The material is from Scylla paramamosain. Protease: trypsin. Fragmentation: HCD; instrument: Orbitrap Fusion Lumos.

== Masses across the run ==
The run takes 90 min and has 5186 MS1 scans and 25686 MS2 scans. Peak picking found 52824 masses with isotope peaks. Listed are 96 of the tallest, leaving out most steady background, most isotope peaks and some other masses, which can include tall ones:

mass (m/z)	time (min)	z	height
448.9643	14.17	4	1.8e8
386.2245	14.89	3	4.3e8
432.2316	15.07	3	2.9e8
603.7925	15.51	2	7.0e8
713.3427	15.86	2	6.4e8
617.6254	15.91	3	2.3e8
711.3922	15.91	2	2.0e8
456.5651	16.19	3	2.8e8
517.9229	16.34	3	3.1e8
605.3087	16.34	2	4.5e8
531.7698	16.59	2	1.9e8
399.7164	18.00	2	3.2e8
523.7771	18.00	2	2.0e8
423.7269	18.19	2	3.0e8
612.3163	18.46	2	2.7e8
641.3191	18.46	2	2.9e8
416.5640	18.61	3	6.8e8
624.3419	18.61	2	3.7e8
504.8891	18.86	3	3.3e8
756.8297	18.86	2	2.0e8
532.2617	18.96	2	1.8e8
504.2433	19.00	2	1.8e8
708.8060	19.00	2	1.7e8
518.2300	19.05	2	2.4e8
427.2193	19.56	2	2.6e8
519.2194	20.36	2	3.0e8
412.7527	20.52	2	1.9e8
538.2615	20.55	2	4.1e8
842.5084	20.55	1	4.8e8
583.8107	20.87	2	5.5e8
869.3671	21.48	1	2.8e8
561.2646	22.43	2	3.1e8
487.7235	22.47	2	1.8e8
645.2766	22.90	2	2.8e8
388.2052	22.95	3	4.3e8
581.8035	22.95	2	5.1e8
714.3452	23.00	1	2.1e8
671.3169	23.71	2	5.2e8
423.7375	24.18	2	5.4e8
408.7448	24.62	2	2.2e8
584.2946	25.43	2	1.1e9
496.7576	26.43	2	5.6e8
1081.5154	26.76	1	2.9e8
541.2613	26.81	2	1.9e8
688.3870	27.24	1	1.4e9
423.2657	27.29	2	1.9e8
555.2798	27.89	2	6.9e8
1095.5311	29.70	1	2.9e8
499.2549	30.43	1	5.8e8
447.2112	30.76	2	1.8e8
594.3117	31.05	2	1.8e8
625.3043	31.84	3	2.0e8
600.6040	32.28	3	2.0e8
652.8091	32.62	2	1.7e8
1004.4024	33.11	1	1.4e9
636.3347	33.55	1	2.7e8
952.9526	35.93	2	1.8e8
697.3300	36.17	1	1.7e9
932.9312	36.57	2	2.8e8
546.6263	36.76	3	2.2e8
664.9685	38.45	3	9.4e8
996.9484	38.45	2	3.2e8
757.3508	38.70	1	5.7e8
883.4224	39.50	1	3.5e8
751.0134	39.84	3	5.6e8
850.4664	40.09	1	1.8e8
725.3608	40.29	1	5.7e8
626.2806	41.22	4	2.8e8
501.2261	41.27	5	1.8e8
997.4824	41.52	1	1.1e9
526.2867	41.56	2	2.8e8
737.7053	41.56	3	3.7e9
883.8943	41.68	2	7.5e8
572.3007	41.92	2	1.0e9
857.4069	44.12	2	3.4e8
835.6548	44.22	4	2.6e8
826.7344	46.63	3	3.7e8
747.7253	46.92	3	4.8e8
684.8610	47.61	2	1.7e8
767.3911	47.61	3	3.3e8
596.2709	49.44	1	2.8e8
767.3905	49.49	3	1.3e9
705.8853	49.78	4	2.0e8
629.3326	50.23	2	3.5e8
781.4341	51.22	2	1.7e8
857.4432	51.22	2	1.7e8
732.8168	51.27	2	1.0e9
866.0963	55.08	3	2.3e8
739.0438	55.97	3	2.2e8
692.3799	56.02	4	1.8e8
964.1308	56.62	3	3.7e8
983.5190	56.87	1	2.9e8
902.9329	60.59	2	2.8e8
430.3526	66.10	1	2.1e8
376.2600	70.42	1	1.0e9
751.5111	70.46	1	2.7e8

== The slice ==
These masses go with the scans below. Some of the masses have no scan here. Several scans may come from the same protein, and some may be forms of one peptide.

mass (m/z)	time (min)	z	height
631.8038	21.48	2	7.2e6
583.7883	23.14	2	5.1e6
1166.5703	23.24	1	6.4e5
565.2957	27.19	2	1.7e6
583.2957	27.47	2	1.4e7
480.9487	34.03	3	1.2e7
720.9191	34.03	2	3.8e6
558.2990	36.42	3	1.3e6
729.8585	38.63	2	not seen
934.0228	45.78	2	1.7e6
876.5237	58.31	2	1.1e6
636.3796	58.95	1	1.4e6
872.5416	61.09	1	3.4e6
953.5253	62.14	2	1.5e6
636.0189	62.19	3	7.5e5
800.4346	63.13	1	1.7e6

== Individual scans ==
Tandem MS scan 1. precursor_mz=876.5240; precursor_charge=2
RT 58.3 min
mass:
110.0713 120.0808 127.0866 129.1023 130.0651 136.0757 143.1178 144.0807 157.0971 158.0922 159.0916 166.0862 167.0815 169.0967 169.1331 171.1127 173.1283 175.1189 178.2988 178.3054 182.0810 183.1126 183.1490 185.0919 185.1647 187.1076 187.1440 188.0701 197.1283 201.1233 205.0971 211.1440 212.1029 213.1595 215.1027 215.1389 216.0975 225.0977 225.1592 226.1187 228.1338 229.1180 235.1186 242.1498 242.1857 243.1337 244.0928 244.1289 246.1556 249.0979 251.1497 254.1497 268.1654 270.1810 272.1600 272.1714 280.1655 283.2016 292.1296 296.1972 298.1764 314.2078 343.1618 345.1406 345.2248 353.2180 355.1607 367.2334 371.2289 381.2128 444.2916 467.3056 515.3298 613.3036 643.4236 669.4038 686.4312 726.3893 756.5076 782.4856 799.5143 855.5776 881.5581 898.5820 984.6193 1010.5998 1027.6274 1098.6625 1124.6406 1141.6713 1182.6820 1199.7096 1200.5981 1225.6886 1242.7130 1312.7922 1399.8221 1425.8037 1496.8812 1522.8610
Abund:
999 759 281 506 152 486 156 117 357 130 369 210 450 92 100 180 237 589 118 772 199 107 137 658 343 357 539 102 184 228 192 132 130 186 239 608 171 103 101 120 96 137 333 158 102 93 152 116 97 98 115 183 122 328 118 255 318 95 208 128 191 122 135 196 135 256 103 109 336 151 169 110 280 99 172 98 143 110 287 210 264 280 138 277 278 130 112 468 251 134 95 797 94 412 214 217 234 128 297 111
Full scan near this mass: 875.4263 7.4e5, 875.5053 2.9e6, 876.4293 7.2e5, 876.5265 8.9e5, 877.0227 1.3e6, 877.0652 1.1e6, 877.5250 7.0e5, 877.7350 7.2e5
Peptide candidates: no reliable match

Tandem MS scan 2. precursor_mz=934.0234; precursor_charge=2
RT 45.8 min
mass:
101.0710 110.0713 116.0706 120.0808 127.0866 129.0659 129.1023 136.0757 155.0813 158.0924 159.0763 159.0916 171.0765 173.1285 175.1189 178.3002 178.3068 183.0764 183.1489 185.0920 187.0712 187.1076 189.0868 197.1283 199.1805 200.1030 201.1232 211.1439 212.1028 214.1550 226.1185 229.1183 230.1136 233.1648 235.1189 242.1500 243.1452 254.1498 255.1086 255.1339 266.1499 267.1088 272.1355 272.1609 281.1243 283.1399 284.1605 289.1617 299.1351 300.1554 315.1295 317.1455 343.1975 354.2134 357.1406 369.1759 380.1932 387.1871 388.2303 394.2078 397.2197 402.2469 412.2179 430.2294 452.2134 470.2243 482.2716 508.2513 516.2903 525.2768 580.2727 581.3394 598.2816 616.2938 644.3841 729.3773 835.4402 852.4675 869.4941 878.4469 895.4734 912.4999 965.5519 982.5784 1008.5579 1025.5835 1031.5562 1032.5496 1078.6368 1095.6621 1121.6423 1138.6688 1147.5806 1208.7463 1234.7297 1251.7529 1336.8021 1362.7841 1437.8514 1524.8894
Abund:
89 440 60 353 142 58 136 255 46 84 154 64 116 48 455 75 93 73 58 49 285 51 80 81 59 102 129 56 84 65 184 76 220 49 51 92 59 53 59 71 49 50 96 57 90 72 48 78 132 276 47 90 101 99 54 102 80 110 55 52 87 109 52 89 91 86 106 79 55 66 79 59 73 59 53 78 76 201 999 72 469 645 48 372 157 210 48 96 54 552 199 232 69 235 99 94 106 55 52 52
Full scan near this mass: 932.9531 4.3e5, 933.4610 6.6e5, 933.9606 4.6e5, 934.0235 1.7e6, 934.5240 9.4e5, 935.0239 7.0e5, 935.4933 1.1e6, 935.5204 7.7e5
Peptide candidates: no peptide assigned

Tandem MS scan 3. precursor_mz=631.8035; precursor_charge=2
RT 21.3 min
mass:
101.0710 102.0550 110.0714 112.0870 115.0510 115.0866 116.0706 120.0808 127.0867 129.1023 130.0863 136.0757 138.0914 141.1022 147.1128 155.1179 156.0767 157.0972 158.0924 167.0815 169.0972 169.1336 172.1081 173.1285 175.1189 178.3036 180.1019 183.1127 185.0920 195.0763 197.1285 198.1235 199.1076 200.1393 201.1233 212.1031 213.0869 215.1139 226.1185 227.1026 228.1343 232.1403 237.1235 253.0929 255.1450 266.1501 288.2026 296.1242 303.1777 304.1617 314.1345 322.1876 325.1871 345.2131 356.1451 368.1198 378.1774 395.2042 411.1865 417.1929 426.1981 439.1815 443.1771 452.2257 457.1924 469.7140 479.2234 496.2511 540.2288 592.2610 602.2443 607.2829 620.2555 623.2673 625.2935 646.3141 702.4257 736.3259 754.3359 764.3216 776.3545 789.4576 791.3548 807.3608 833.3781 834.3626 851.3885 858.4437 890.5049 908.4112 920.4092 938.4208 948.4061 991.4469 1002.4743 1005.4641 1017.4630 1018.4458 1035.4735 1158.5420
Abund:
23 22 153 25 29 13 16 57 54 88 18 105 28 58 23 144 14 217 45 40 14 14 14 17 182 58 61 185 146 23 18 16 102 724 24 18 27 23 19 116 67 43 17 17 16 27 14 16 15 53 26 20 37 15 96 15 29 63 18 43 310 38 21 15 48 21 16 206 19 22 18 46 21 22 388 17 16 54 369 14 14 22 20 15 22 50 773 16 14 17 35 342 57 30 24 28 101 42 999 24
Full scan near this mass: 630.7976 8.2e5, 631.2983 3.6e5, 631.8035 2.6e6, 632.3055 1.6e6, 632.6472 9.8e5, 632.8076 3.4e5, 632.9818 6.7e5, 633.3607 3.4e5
Peptide candidates:
#1 NLPSPEETYGR, probability 99%
Protein: Rab GDP dissociation inhibitor (O3P69_000080, A0AAW0UXG0)
Annotation:
175.1189: y1
232.1403: y2
395.2042: y3
496.2511: y4
625.2935: y5
754.3359: y6
851.3885: y7
426.1981: y7^2
938.4208: y8
469.7140: y8^2
1035.4735: y9
228.1343: b2
325.1871: b3
158.0924: y1-17
215.1139: y2-17
378.1774: y3-17
479.2234: y4-17
607.2829: y5-18
736.3259: y6-18
833.3781: y7-18
834.3626: y7-17
417.1929: y7-18^2
920.4092: y8-18
1017.4630: y9-18
1018.4458: y9-17
200.1393: a2
157.0972: int(PS-28)
167.0815: int(PS-18)
185.0920: int(PS)
199.1076: int(PE-28)
227.1026: int(PE)
296.1242: int(SPE-18)
314.1345: int(SPE)
356.1451: int(PEE)
411.1865: int(PSPE)
443.1771: int(SPEE)
457.1924: int(PEET)
540.2288: int(PSPEE)
620.2555: int(PEETY)
102.0550: immonium E
112.0870: immonium R-17
136.0757: immonium Y

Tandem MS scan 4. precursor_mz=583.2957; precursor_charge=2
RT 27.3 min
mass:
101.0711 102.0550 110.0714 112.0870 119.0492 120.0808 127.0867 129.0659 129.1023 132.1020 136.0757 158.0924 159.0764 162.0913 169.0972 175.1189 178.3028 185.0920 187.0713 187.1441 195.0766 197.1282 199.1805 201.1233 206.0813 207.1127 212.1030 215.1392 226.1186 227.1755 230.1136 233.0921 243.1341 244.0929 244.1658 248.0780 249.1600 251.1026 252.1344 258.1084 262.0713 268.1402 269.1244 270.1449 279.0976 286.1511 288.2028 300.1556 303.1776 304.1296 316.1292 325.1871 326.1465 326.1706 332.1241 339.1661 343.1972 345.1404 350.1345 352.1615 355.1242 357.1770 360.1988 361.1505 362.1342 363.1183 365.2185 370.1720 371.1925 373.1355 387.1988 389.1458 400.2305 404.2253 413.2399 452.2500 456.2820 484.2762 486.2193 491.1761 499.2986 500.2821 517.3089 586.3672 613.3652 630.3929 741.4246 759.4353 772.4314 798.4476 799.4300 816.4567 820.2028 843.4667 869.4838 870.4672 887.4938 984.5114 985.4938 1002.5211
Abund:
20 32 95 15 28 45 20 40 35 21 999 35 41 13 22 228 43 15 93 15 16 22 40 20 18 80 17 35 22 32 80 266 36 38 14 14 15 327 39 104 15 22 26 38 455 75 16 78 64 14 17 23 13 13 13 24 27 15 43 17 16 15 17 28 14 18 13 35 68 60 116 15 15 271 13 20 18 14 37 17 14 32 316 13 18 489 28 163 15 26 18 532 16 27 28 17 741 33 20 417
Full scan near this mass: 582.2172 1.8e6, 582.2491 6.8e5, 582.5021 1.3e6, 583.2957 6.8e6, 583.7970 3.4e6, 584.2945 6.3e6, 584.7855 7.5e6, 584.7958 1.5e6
Peptide candidates:
#1 YDAGELITQR, probability 99%
Protein: Prohibitin (O3P69_003783, A0AAW0UET0)
Annotation:
175.1189: y1
303.1776: y2
404.2253: y3
517.3089: y4
630.3929: y5
759.4353: y6
816.4567: y7
887.4938: y8
1002.5211: y9
279.0976: b2
350.1345: b3
158.0924: y1-17
286.1511: y2-17
387.1988: y3-17
499.2986: y4-18
500.2821: y4-17
613.3652: y5-17
741.4246: y6-18
798.4476: y7-18
799.4300: y7-17
869.4838: y8-18
870.4672: y8-17
984.5114: y9-18
985.4938: y9-17
332.1241: b3-18
389.1458: b4-18
251.1026: a2
129.0659: int(AG)
159.0764: int(DA-28)
187.0713: int(DA)
187.1441: int(IT-28)
197.1282: int(IT-18)
199.1805: int(LI-28)
212.1030: int(TQ-18)
215.1392: int(IT)
227.1755: int(LI)
230.1136: int(TQ)
243.1341: int(EL)
244.0929: int(DAG)
258.1084: int(AGE)
300.1556: int(GEL)
325.1871: int(ITQ-18)
343.1972: int(ITQ)
371.1925: int(AGEL)
373.1355: int(DAGE)
413.2399: int(GELI)
456.2820: int(LITQ)
101.0711: immonium Q
102.0550: immonium E
112.0870: immonium R-17
136.0757: immonium Y

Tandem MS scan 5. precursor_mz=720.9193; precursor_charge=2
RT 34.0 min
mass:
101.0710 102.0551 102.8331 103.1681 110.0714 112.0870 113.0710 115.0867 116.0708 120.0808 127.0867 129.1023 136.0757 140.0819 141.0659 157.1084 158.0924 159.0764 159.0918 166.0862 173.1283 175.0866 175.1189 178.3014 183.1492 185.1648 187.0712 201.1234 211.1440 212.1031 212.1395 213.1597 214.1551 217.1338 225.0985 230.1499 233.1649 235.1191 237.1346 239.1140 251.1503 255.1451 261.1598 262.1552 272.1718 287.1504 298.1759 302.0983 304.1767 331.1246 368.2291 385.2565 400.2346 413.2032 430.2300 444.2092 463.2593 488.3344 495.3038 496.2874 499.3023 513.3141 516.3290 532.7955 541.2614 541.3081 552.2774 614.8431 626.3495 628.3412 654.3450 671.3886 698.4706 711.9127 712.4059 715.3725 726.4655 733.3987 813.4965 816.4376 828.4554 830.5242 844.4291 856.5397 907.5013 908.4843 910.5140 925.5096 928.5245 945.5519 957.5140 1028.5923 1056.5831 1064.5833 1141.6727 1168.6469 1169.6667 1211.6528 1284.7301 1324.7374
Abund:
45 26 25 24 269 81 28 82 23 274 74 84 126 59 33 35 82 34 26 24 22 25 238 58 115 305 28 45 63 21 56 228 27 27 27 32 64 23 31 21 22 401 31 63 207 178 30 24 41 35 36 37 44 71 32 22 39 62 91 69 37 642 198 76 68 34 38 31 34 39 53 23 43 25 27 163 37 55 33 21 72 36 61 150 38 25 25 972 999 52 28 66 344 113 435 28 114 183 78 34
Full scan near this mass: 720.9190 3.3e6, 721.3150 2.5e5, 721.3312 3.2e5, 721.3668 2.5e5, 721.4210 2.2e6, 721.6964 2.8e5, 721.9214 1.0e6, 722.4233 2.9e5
Peptide candidates:
#1 VLFRPISDQLPR, probability 99%
Protein: Prohibitin (O3P69_003783, A0AAW0UET0)
Annotation:
175.1189: y1
272.1718: y2
385.2565: y3
513.3141: y4
628.3412: y5
715.3725: y6
828.4554: y7
925.5096: y8
463.2593: y8^2
541.3081: y9^2
614.8431: y10^2
671.3886: y11^2
213.1597: b2
516.3290: b4
726.4655: b6
813.4965: b7
928.5245: b8
1056.5831: b9
1169.6667: b10
157.1084: y1-18
158.0924: y1-17
255.1451: y2-17
368.2291: y3-17
495.3038: y4-18
496.2874: y4-17
907.5013: y8-18
908.4843: y8-17
1064.5833: y9-17
532.7955: y9-17^2
1211.6528: y10-17
1324.7374: y11-17
499.3023: b4-17
910.5140: b8-18
185.1648: a2
488.3344: a4
698.4706: a6
1028.5923: a9
1141.6727: a10
711.9127: parent-18^2
712.4059: parent-17^2
173.1283: int(IS-28)
183.1492: int(PI-28)
201.1234: int(IS)
211.1440: int(PI)
233.1649: int(LF-28)
261.1598: int(LF)
298.1759: int(PIS)
304.1767: int(FR)
331.1246: int(SDQ)
413.2032: int(PISD)
444.2092: int(ISDQ)
541.2614: int(PISDQ)
654.3450: int(PISDQL)
101.0710: immonium Q
112.0870: immonium R-17
120.0808: immonium F

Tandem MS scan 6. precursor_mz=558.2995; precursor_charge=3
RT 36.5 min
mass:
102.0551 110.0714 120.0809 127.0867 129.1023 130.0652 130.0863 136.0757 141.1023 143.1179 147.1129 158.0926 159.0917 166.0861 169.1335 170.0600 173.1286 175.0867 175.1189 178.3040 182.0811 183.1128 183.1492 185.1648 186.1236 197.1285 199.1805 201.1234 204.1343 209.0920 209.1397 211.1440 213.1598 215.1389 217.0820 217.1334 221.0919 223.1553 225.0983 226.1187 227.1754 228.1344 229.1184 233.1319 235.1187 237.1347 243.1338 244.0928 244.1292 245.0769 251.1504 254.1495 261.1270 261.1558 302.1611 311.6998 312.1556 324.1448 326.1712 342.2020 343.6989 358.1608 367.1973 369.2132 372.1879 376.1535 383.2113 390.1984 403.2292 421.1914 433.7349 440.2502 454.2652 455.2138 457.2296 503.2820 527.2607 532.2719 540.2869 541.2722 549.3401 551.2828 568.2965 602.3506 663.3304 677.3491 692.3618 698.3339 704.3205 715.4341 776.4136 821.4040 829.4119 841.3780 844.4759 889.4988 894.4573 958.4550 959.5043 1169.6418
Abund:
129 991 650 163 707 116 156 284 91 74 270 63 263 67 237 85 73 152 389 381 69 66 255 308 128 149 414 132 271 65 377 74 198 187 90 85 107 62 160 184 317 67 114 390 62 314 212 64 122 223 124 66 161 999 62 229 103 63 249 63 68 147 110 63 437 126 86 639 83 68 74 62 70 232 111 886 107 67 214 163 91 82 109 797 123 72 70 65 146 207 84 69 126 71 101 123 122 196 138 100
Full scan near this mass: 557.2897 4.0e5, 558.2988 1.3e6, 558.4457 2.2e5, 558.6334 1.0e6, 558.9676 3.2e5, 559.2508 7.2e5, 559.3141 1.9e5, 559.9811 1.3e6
Peptide candidates:
#1 M(ox)LDKPIDEIVLEGGK, probability 99%
Protein: Rab GDP dissociation inhibitor (O3P69_000080, A0AAW0UXG0)
Annotation:
147.1129: y1
204.1343: y2
261.1558: y3
390.1984: y4
503.2820: y5
602.3506: y6
715.4341: y7
844.4759: y8
959.5043: y9
1169.6418: y11
261.1270: b2
376.1535: b3
829.4119: b7
958.4550: b8
129.1023: y1-18
130.0863: y1-17
186.1236: y2-18
244.1292: y3-17
372.1879: y4-18
197.1285: b2-64
312.1556: b3-64
440.2502: b4-64
894.4573: b8-64
233.1319: a2
244.0928: int(EGG)
326.1712: int(PID)
342.2020: int(EIV)
358.1608: int(IDE)
454.2652: int(LDKP)
455.2138: int(PIDE)
457.2296: int(DEIV)
568.2965: int(PIDEI)
102.0551: immonium E

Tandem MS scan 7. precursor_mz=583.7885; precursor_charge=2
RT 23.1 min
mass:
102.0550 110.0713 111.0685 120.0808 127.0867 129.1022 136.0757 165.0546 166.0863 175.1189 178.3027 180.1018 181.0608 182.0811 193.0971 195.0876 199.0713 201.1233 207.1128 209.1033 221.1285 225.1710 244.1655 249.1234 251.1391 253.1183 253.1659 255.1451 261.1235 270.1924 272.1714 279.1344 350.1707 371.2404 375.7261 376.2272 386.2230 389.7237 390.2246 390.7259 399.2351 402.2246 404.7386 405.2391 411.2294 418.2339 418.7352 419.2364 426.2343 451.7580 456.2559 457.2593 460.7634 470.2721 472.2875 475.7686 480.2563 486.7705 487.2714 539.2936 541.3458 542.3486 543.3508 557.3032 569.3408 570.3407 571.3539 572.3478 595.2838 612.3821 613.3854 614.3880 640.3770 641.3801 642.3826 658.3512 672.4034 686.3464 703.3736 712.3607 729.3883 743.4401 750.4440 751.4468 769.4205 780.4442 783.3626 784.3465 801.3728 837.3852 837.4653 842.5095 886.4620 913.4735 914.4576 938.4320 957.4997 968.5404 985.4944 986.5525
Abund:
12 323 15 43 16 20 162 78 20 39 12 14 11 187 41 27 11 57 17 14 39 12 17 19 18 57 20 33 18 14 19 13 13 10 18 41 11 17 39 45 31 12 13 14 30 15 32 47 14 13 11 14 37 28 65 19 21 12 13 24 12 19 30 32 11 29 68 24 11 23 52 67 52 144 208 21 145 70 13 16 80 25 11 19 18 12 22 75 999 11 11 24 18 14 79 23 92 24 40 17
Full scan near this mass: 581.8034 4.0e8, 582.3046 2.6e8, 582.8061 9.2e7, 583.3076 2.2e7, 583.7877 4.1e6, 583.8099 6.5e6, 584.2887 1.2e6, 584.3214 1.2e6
Peptide candidates:
#1 RIEASEDIAY, probability 99%
Protein: Prohibitin (O3P69_003783, A0AAW0UET0)
Annotation:
182.0811: y1
253.1183: y2
270.1924: b2
399.2351: b3
470.2721: b4
557.3032: b5
686.3464: b6
801.3728: b7
914.4576: b8
985.4944: b9
253.1659: b2-17
539.2936: b5-18
783.3626: b7-18
784.3465: b7-17
371.2404: a3
658.3512: a6
886.4620: a8
957.4997: a9
102.0550: immonium E
136.0757: immonium Y

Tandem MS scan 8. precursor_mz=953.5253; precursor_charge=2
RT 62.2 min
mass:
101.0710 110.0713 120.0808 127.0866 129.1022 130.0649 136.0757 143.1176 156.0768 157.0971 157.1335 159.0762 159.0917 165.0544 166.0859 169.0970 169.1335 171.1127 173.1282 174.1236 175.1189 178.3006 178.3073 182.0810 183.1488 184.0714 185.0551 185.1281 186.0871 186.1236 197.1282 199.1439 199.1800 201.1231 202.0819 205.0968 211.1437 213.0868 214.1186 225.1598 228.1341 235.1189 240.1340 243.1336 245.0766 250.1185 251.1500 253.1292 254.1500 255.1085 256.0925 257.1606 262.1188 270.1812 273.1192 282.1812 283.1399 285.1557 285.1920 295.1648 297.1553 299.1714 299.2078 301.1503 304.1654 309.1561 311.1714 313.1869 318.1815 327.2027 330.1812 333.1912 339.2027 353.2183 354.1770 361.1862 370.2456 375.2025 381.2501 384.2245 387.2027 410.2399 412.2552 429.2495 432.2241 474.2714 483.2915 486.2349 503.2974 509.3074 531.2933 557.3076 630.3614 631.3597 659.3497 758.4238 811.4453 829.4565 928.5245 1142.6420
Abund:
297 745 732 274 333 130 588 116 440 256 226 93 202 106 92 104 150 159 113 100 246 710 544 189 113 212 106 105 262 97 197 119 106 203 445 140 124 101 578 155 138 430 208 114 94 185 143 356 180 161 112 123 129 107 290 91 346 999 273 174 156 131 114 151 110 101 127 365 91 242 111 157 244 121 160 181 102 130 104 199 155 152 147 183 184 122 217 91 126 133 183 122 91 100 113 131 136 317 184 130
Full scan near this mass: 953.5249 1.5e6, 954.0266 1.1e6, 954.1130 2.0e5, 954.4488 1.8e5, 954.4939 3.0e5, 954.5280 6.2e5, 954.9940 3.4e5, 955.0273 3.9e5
Peptide candidates:
#1 VGQIGFGVAVVGGVVNSALY, probability 85%
Protein: Prohibitin (O3P69_003783, A0AAW0UET0)
Annotation:
182.0810: y1
295.1648: y2
157.0971: b2
285.1557: b3
659.3497: b7
758.4238: b8
829.4565: b9
928.5245: b10
811.4453: b9-18
129.1022: a2
257.1606: a3
631.3597: a7
214.1186: int(VGG)
228.1341: int(GVA)
255.1085: int(NSA-18)
262.1188: int(GFG)
270.1812: int(VAV)
273.1192: int(NSA)
283.1399: int(VNS-18)
299.1714: int(GQI)
301.1503: int(VNS)
304.1654: int(FGV)
313.1869: int(VVN)
318.1815: int(IGF)
327.2027: int(GVAV)
361.1862: int(GFGV)
375.2025: int(IGFG)
101.0710: immonium Q
120.0808: immonium F
136.0757: immonium Y

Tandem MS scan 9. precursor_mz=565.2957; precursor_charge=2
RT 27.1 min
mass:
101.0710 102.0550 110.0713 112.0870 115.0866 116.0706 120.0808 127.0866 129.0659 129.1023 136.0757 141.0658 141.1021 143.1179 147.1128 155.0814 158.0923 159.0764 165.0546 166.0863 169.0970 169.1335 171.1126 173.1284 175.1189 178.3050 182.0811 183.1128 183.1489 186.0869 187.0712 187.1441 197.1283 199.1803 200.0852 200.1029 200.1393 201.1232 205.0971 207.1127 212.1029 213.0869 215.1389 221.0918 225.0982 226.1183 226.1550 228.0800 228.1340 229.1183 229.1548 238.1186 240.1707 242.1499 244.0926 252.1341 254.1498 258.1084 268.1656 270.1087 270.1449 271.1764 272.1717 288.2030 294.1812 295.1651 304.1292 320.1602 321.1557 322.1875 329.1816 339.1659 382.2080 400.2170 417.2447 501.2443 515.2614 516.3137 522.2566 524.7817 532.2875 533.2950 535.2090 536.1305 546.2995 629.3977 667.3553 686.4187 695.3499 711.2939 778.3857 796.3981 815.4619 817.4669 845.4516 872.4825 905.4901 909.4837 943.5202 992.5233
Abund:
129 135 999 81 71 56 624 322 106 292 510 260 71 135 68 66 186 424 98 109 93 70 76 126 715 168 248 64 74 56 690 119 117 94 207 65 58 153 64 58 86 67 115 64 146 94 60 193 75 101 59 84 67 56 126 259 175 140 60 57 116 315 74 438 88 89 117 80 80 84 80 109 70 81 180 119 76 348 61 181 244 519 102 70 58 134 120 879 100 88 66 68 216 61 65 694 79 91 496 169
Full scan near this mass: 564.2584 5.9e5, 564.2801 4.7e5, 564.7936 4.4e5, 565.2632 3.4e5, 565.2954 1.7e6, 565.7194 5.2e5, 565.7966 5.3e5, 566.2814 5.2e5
Peptide candidates:
#1 GEAGEGLVELR, probability 99%
Protein: Prohibitin (O3P69_003783, A0AAW0UET0)
Annotation:
175.1189: y1
288.2030: y2
417.2447: y3
516.3137: y4
629.3977: y5
686.4187: y6
815.4619: y7
872.4825: y8
943.5202: y9
187.0712: b2
258.1084: b3
158.0923: y1-17
271.1764: y2-17
400.2170: y3-17
159.0764: a2
244.0926: int(GEG)
102.0550: immonium E
112.0870: immonium R-17

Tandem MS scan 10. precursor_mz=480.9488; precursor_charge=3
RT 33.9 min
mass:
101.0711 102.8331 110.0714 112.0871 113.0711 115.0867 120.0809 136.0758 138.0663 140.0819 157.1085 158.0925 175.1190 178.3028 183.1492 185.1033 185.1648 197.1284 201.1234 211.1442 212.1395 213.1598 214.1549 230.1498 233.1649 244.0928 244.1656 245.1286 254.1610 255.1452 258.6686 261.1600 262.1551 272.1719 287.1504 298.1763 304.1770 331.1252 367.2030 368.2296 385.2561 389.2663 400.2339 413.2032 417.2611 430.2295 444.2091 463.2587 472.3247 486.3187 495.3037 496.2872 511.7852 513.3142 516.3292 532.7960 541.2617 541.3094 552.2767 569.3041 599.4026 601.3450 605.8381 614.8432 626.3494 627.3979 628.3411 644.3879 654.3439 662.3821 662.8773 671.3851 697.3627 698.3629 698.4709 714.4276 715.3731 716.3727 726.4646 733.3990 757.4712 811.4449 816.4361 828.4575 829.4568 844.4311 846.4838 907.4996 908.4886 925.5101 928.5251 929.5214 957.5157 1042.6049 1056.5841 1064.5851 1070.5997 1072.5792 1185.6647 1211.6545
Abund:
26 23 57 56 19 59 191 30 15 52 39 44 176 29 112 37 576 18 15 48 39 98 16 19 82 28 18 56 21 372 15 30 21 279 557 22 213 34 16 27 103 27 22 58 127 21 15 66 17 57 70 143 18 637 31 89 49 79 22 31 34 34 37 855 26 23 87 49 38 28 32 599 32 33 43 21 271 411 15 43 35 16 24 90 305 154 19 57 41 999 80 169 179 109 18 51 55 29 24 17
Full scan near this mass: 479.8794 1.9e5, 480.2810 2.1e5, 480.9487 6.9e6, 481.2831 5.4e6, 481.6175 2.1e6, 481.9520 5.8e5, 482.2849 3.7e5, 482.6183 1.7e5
The same neutral mass as scan 5, in a different charge state and at about the same time. The peaks in common include scan 5's y5, y6, y7, y8, y8^2, y9^2, y10^2 and y11^2.
Peptide candidates:
#1 VLFRPISDQLPR, probability 99%
Protein: Prohibitin (O3P69_003783, A0AAW0UET0)
Annotation:
175.1190: y1
272.1719: y2
385.2561: y3
513.3142: y4
628.3411: y5
715.3731: y6
828.4575: y7
925.5101: y8
463.2587: y8^2
541.3094: y9^2
614.8432: y10^2
671.3851: y11^2
213.1598: b2
516.3292: b4
258.6686: b4^2
726.4646: b6
928.5251: b8
1056.5841: b9
157.1085: y1-18
158.0925: y1-17
254.1610: y2-18
255.1452: y2-17
368.2296: y3-17
495.3037: y4-18
496.2872: y4-17
697.3627: y6-18
907.4996: y8-18
908.4886: y8-17
1064.5851: y9-17
532.7960: y9-17^2
1211.6545: y10-17
605.8381: y10-18^2
662.3821: y11-18^2
662.8773: y11-17^2
185.1648: a2
698.4709: a6
183.1492: int(PI-28)
201.1234: int(IS)
211.1442: int(PI)
233.1649: int(LF-28)
244.0928: int(DQ)
261.1600: int(LF)
298.1763: int(PIS)
304.1770: int(FR)
331.1252: int(SDQ)
413.2032: int(PISD)
417.2611: int(LFR)
444.2091: int(ISDQ)
541.2617: int(PISDQ)
654.3439: int(PISDQL)
101.0711: immonium Q
112.0871: immonium R-17
120.0809: immonium F

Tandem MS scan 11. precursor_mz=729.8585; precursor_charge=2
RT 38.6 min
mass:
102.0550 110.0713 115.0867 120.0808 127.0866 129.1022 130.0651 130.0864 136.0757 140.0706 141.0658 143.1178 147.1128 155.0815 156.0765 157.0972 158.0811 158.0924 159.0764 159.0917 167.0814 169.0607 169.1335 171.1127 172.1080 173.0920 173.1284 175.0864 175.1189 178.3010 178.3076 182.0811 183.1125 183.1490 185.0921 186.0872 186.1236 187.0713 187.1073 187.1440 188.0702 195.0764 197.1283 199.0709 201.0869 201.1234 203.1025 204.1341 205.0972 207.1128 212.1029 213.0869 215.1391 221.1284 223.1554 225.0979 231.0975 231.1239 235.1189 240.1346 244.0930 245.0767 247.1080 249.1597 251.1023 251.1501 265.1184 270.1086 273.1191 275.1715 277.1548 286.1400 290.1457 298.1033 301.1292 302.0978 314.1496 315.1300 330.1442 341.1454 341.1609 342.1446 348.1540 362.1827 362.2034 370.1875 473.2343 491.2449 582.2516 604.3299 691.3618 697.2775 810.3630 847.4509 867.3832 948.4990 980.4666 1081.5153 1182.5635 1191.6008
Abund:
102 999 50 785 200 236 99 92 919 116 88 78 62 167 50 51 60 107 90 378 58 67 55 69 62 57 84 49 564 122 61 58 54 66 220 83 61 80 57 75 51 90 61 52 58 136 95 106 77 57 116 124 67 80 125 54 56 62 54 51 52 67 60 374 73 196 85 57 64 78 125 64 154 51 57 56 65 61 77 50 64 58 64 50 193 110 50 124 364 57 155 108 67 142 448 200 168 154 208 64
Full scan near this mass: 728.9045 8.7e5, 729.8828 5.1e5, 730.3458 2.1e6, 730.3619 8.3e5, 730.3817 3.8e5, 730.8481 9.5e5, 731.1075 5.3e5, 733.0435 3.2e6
Peptide candidates:
#1 IYTTLGIDYEDR, probability 99%
Protein: Prohibitin (O3P69_003783, A0AAW0UET0)
Annotation:
175.1189: y1
290.1457: y2
582.2516: y4
697.2775: y5
810.3630: y6
867.3832: y7
980.4666: y8
1081.5153: y9
1182.5635: y10
277.1548: b2
158.0924: y1-17
273.1191: y2-17
249.1597: a2
286.1400: int(GID)
102.0550: immonium E
136.0757: immonium Y
Looks chimeric with: LGPGWTGVSIESAGK, charge 2, m/z 729.88; its peaks: y1 147.1128, b2 171.1127, y2 204.1341, y3 275.1715, y4 362.2034, y5 491.2449, y6 604.3299, y7 691.3618, y9 847.4509, y10 948.4990, y12 1191.6008

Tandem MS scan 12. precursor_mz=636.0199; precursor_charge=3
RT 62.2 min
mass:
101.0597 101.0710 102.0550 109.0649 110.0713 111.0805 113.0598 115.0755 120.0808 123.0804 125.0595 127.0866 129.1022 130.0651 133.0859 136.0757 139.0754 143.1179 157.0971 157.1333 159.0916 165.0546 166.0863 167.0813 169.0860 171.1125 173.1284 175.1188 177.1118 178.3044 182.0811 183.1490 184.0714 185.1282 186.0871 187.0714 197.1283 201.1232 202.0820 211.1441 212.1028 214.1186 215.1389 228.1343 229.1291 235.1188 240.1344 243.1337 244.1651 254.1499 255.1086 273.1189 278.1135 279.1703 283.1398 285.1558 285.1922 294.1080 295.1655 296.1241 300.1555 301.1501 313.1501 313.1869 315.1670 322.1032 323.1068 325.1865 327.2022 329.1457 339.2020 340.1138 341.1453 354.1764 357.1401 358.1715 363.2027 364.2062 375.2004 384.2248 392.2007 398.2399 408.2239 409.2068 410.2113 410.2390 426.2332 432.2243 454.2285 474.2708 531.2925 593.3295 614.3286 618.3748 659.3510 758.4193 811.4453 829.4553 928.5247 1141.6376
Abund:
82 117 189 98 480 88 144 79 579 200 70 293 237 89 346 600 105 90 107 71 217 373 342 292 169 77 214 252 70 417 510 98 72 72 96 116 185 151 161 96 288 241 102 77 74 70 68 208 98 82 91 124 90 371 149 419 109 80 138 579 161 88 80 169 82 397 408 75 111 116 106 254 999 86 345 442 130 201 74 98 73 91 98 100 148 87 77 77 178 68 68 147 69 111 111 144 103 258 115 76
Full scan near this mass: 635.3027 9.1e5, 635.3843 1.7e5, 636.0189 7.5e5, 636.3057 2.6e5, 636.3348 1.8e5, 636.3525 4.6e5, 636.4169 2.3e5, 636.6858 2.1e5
Same neutral mass as scan 8, at another charge and at about the same time. Recurring here: scan 8's b2, b3, b7, b8, b9, b10, y1 and y2.
Peptide candidates:
#1 VGQIGFGVAVVGGVVNSALY, probability 98%
Protein: Prohibitin (O3P69_003783, A0AAW0UET0)
Annotation:
182.0811: y1
295.1655: y2
157.0971: b2
285.1558: b3
398.2399: b4
659.3510: b7
758.4193: b8
829.4553: b9
928.5247: b10
1141.6376: b13
811.4453: b9-18
129.1022: a2
101.0710: immonium Q
120.0808: immonium F
136.0757: immonium Y

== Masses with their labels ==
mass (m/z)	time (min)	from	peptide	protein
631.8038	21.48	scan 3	NLPSPEETYGR	Rab GDP dissociation inhibitor (A0AAW0UXG0)
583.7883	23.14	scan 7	RIEASEDIAY	Prohibitin (A0AAW0UET0)
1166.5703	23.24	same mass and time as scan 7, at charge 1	RIEASEDIAY	Prohibitin (A0AAW0UET0)
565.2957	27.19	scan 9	GEAGEGLVELR	Prohibitin (A0AAW0UET0)
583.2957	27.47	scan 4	YDAGELITQR	Prohibitin (A0AAW0UET0)
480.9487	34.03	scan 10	VLFRPISDQLPR	Prohibitin (A0AAW0UET0)
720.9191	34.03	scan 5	VLFRPISDQLPR	Prohibitin (A0AAW0UET0)
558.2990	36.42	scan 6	M(ox)LDKPIDEIVLEGGK	Rab GDP dissociation inhibitor (A0AAW0UXG0)
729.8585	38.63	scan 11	IYTTLGIDYEDR	Prohibitin (A0AAW0UET0)
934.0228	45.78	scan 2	unknown	-
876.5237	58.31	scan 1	unknown	-
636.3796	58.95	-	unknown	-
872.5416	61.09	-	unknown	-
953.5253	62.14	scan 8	VGQIGFGVAVVGGVVNSALY	Prohibitin (A0AAW0UET0)
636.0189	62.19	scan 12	VGQIGFGVAVVGGVVNSALY	Prohibitin (A0AAW0UET0)
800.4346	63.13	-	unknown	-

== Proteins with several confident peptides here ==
- Scans 3 and 6: 2 peptides of Rab GDP dissociation inhibitor (O3P69_000080, A0AAW0UXG0). These scans cover residues 57-67 and 252-266 of its 445 residues.
- Scans 4, 5, 7, 8, 9, 10, 11 and 12: 6 peptides of Prohibitin (O3P69_003783, A0AAW0UET0). These scans cover residues 12-31, 97-120, 137-146 and 232-252 of its 275 residues.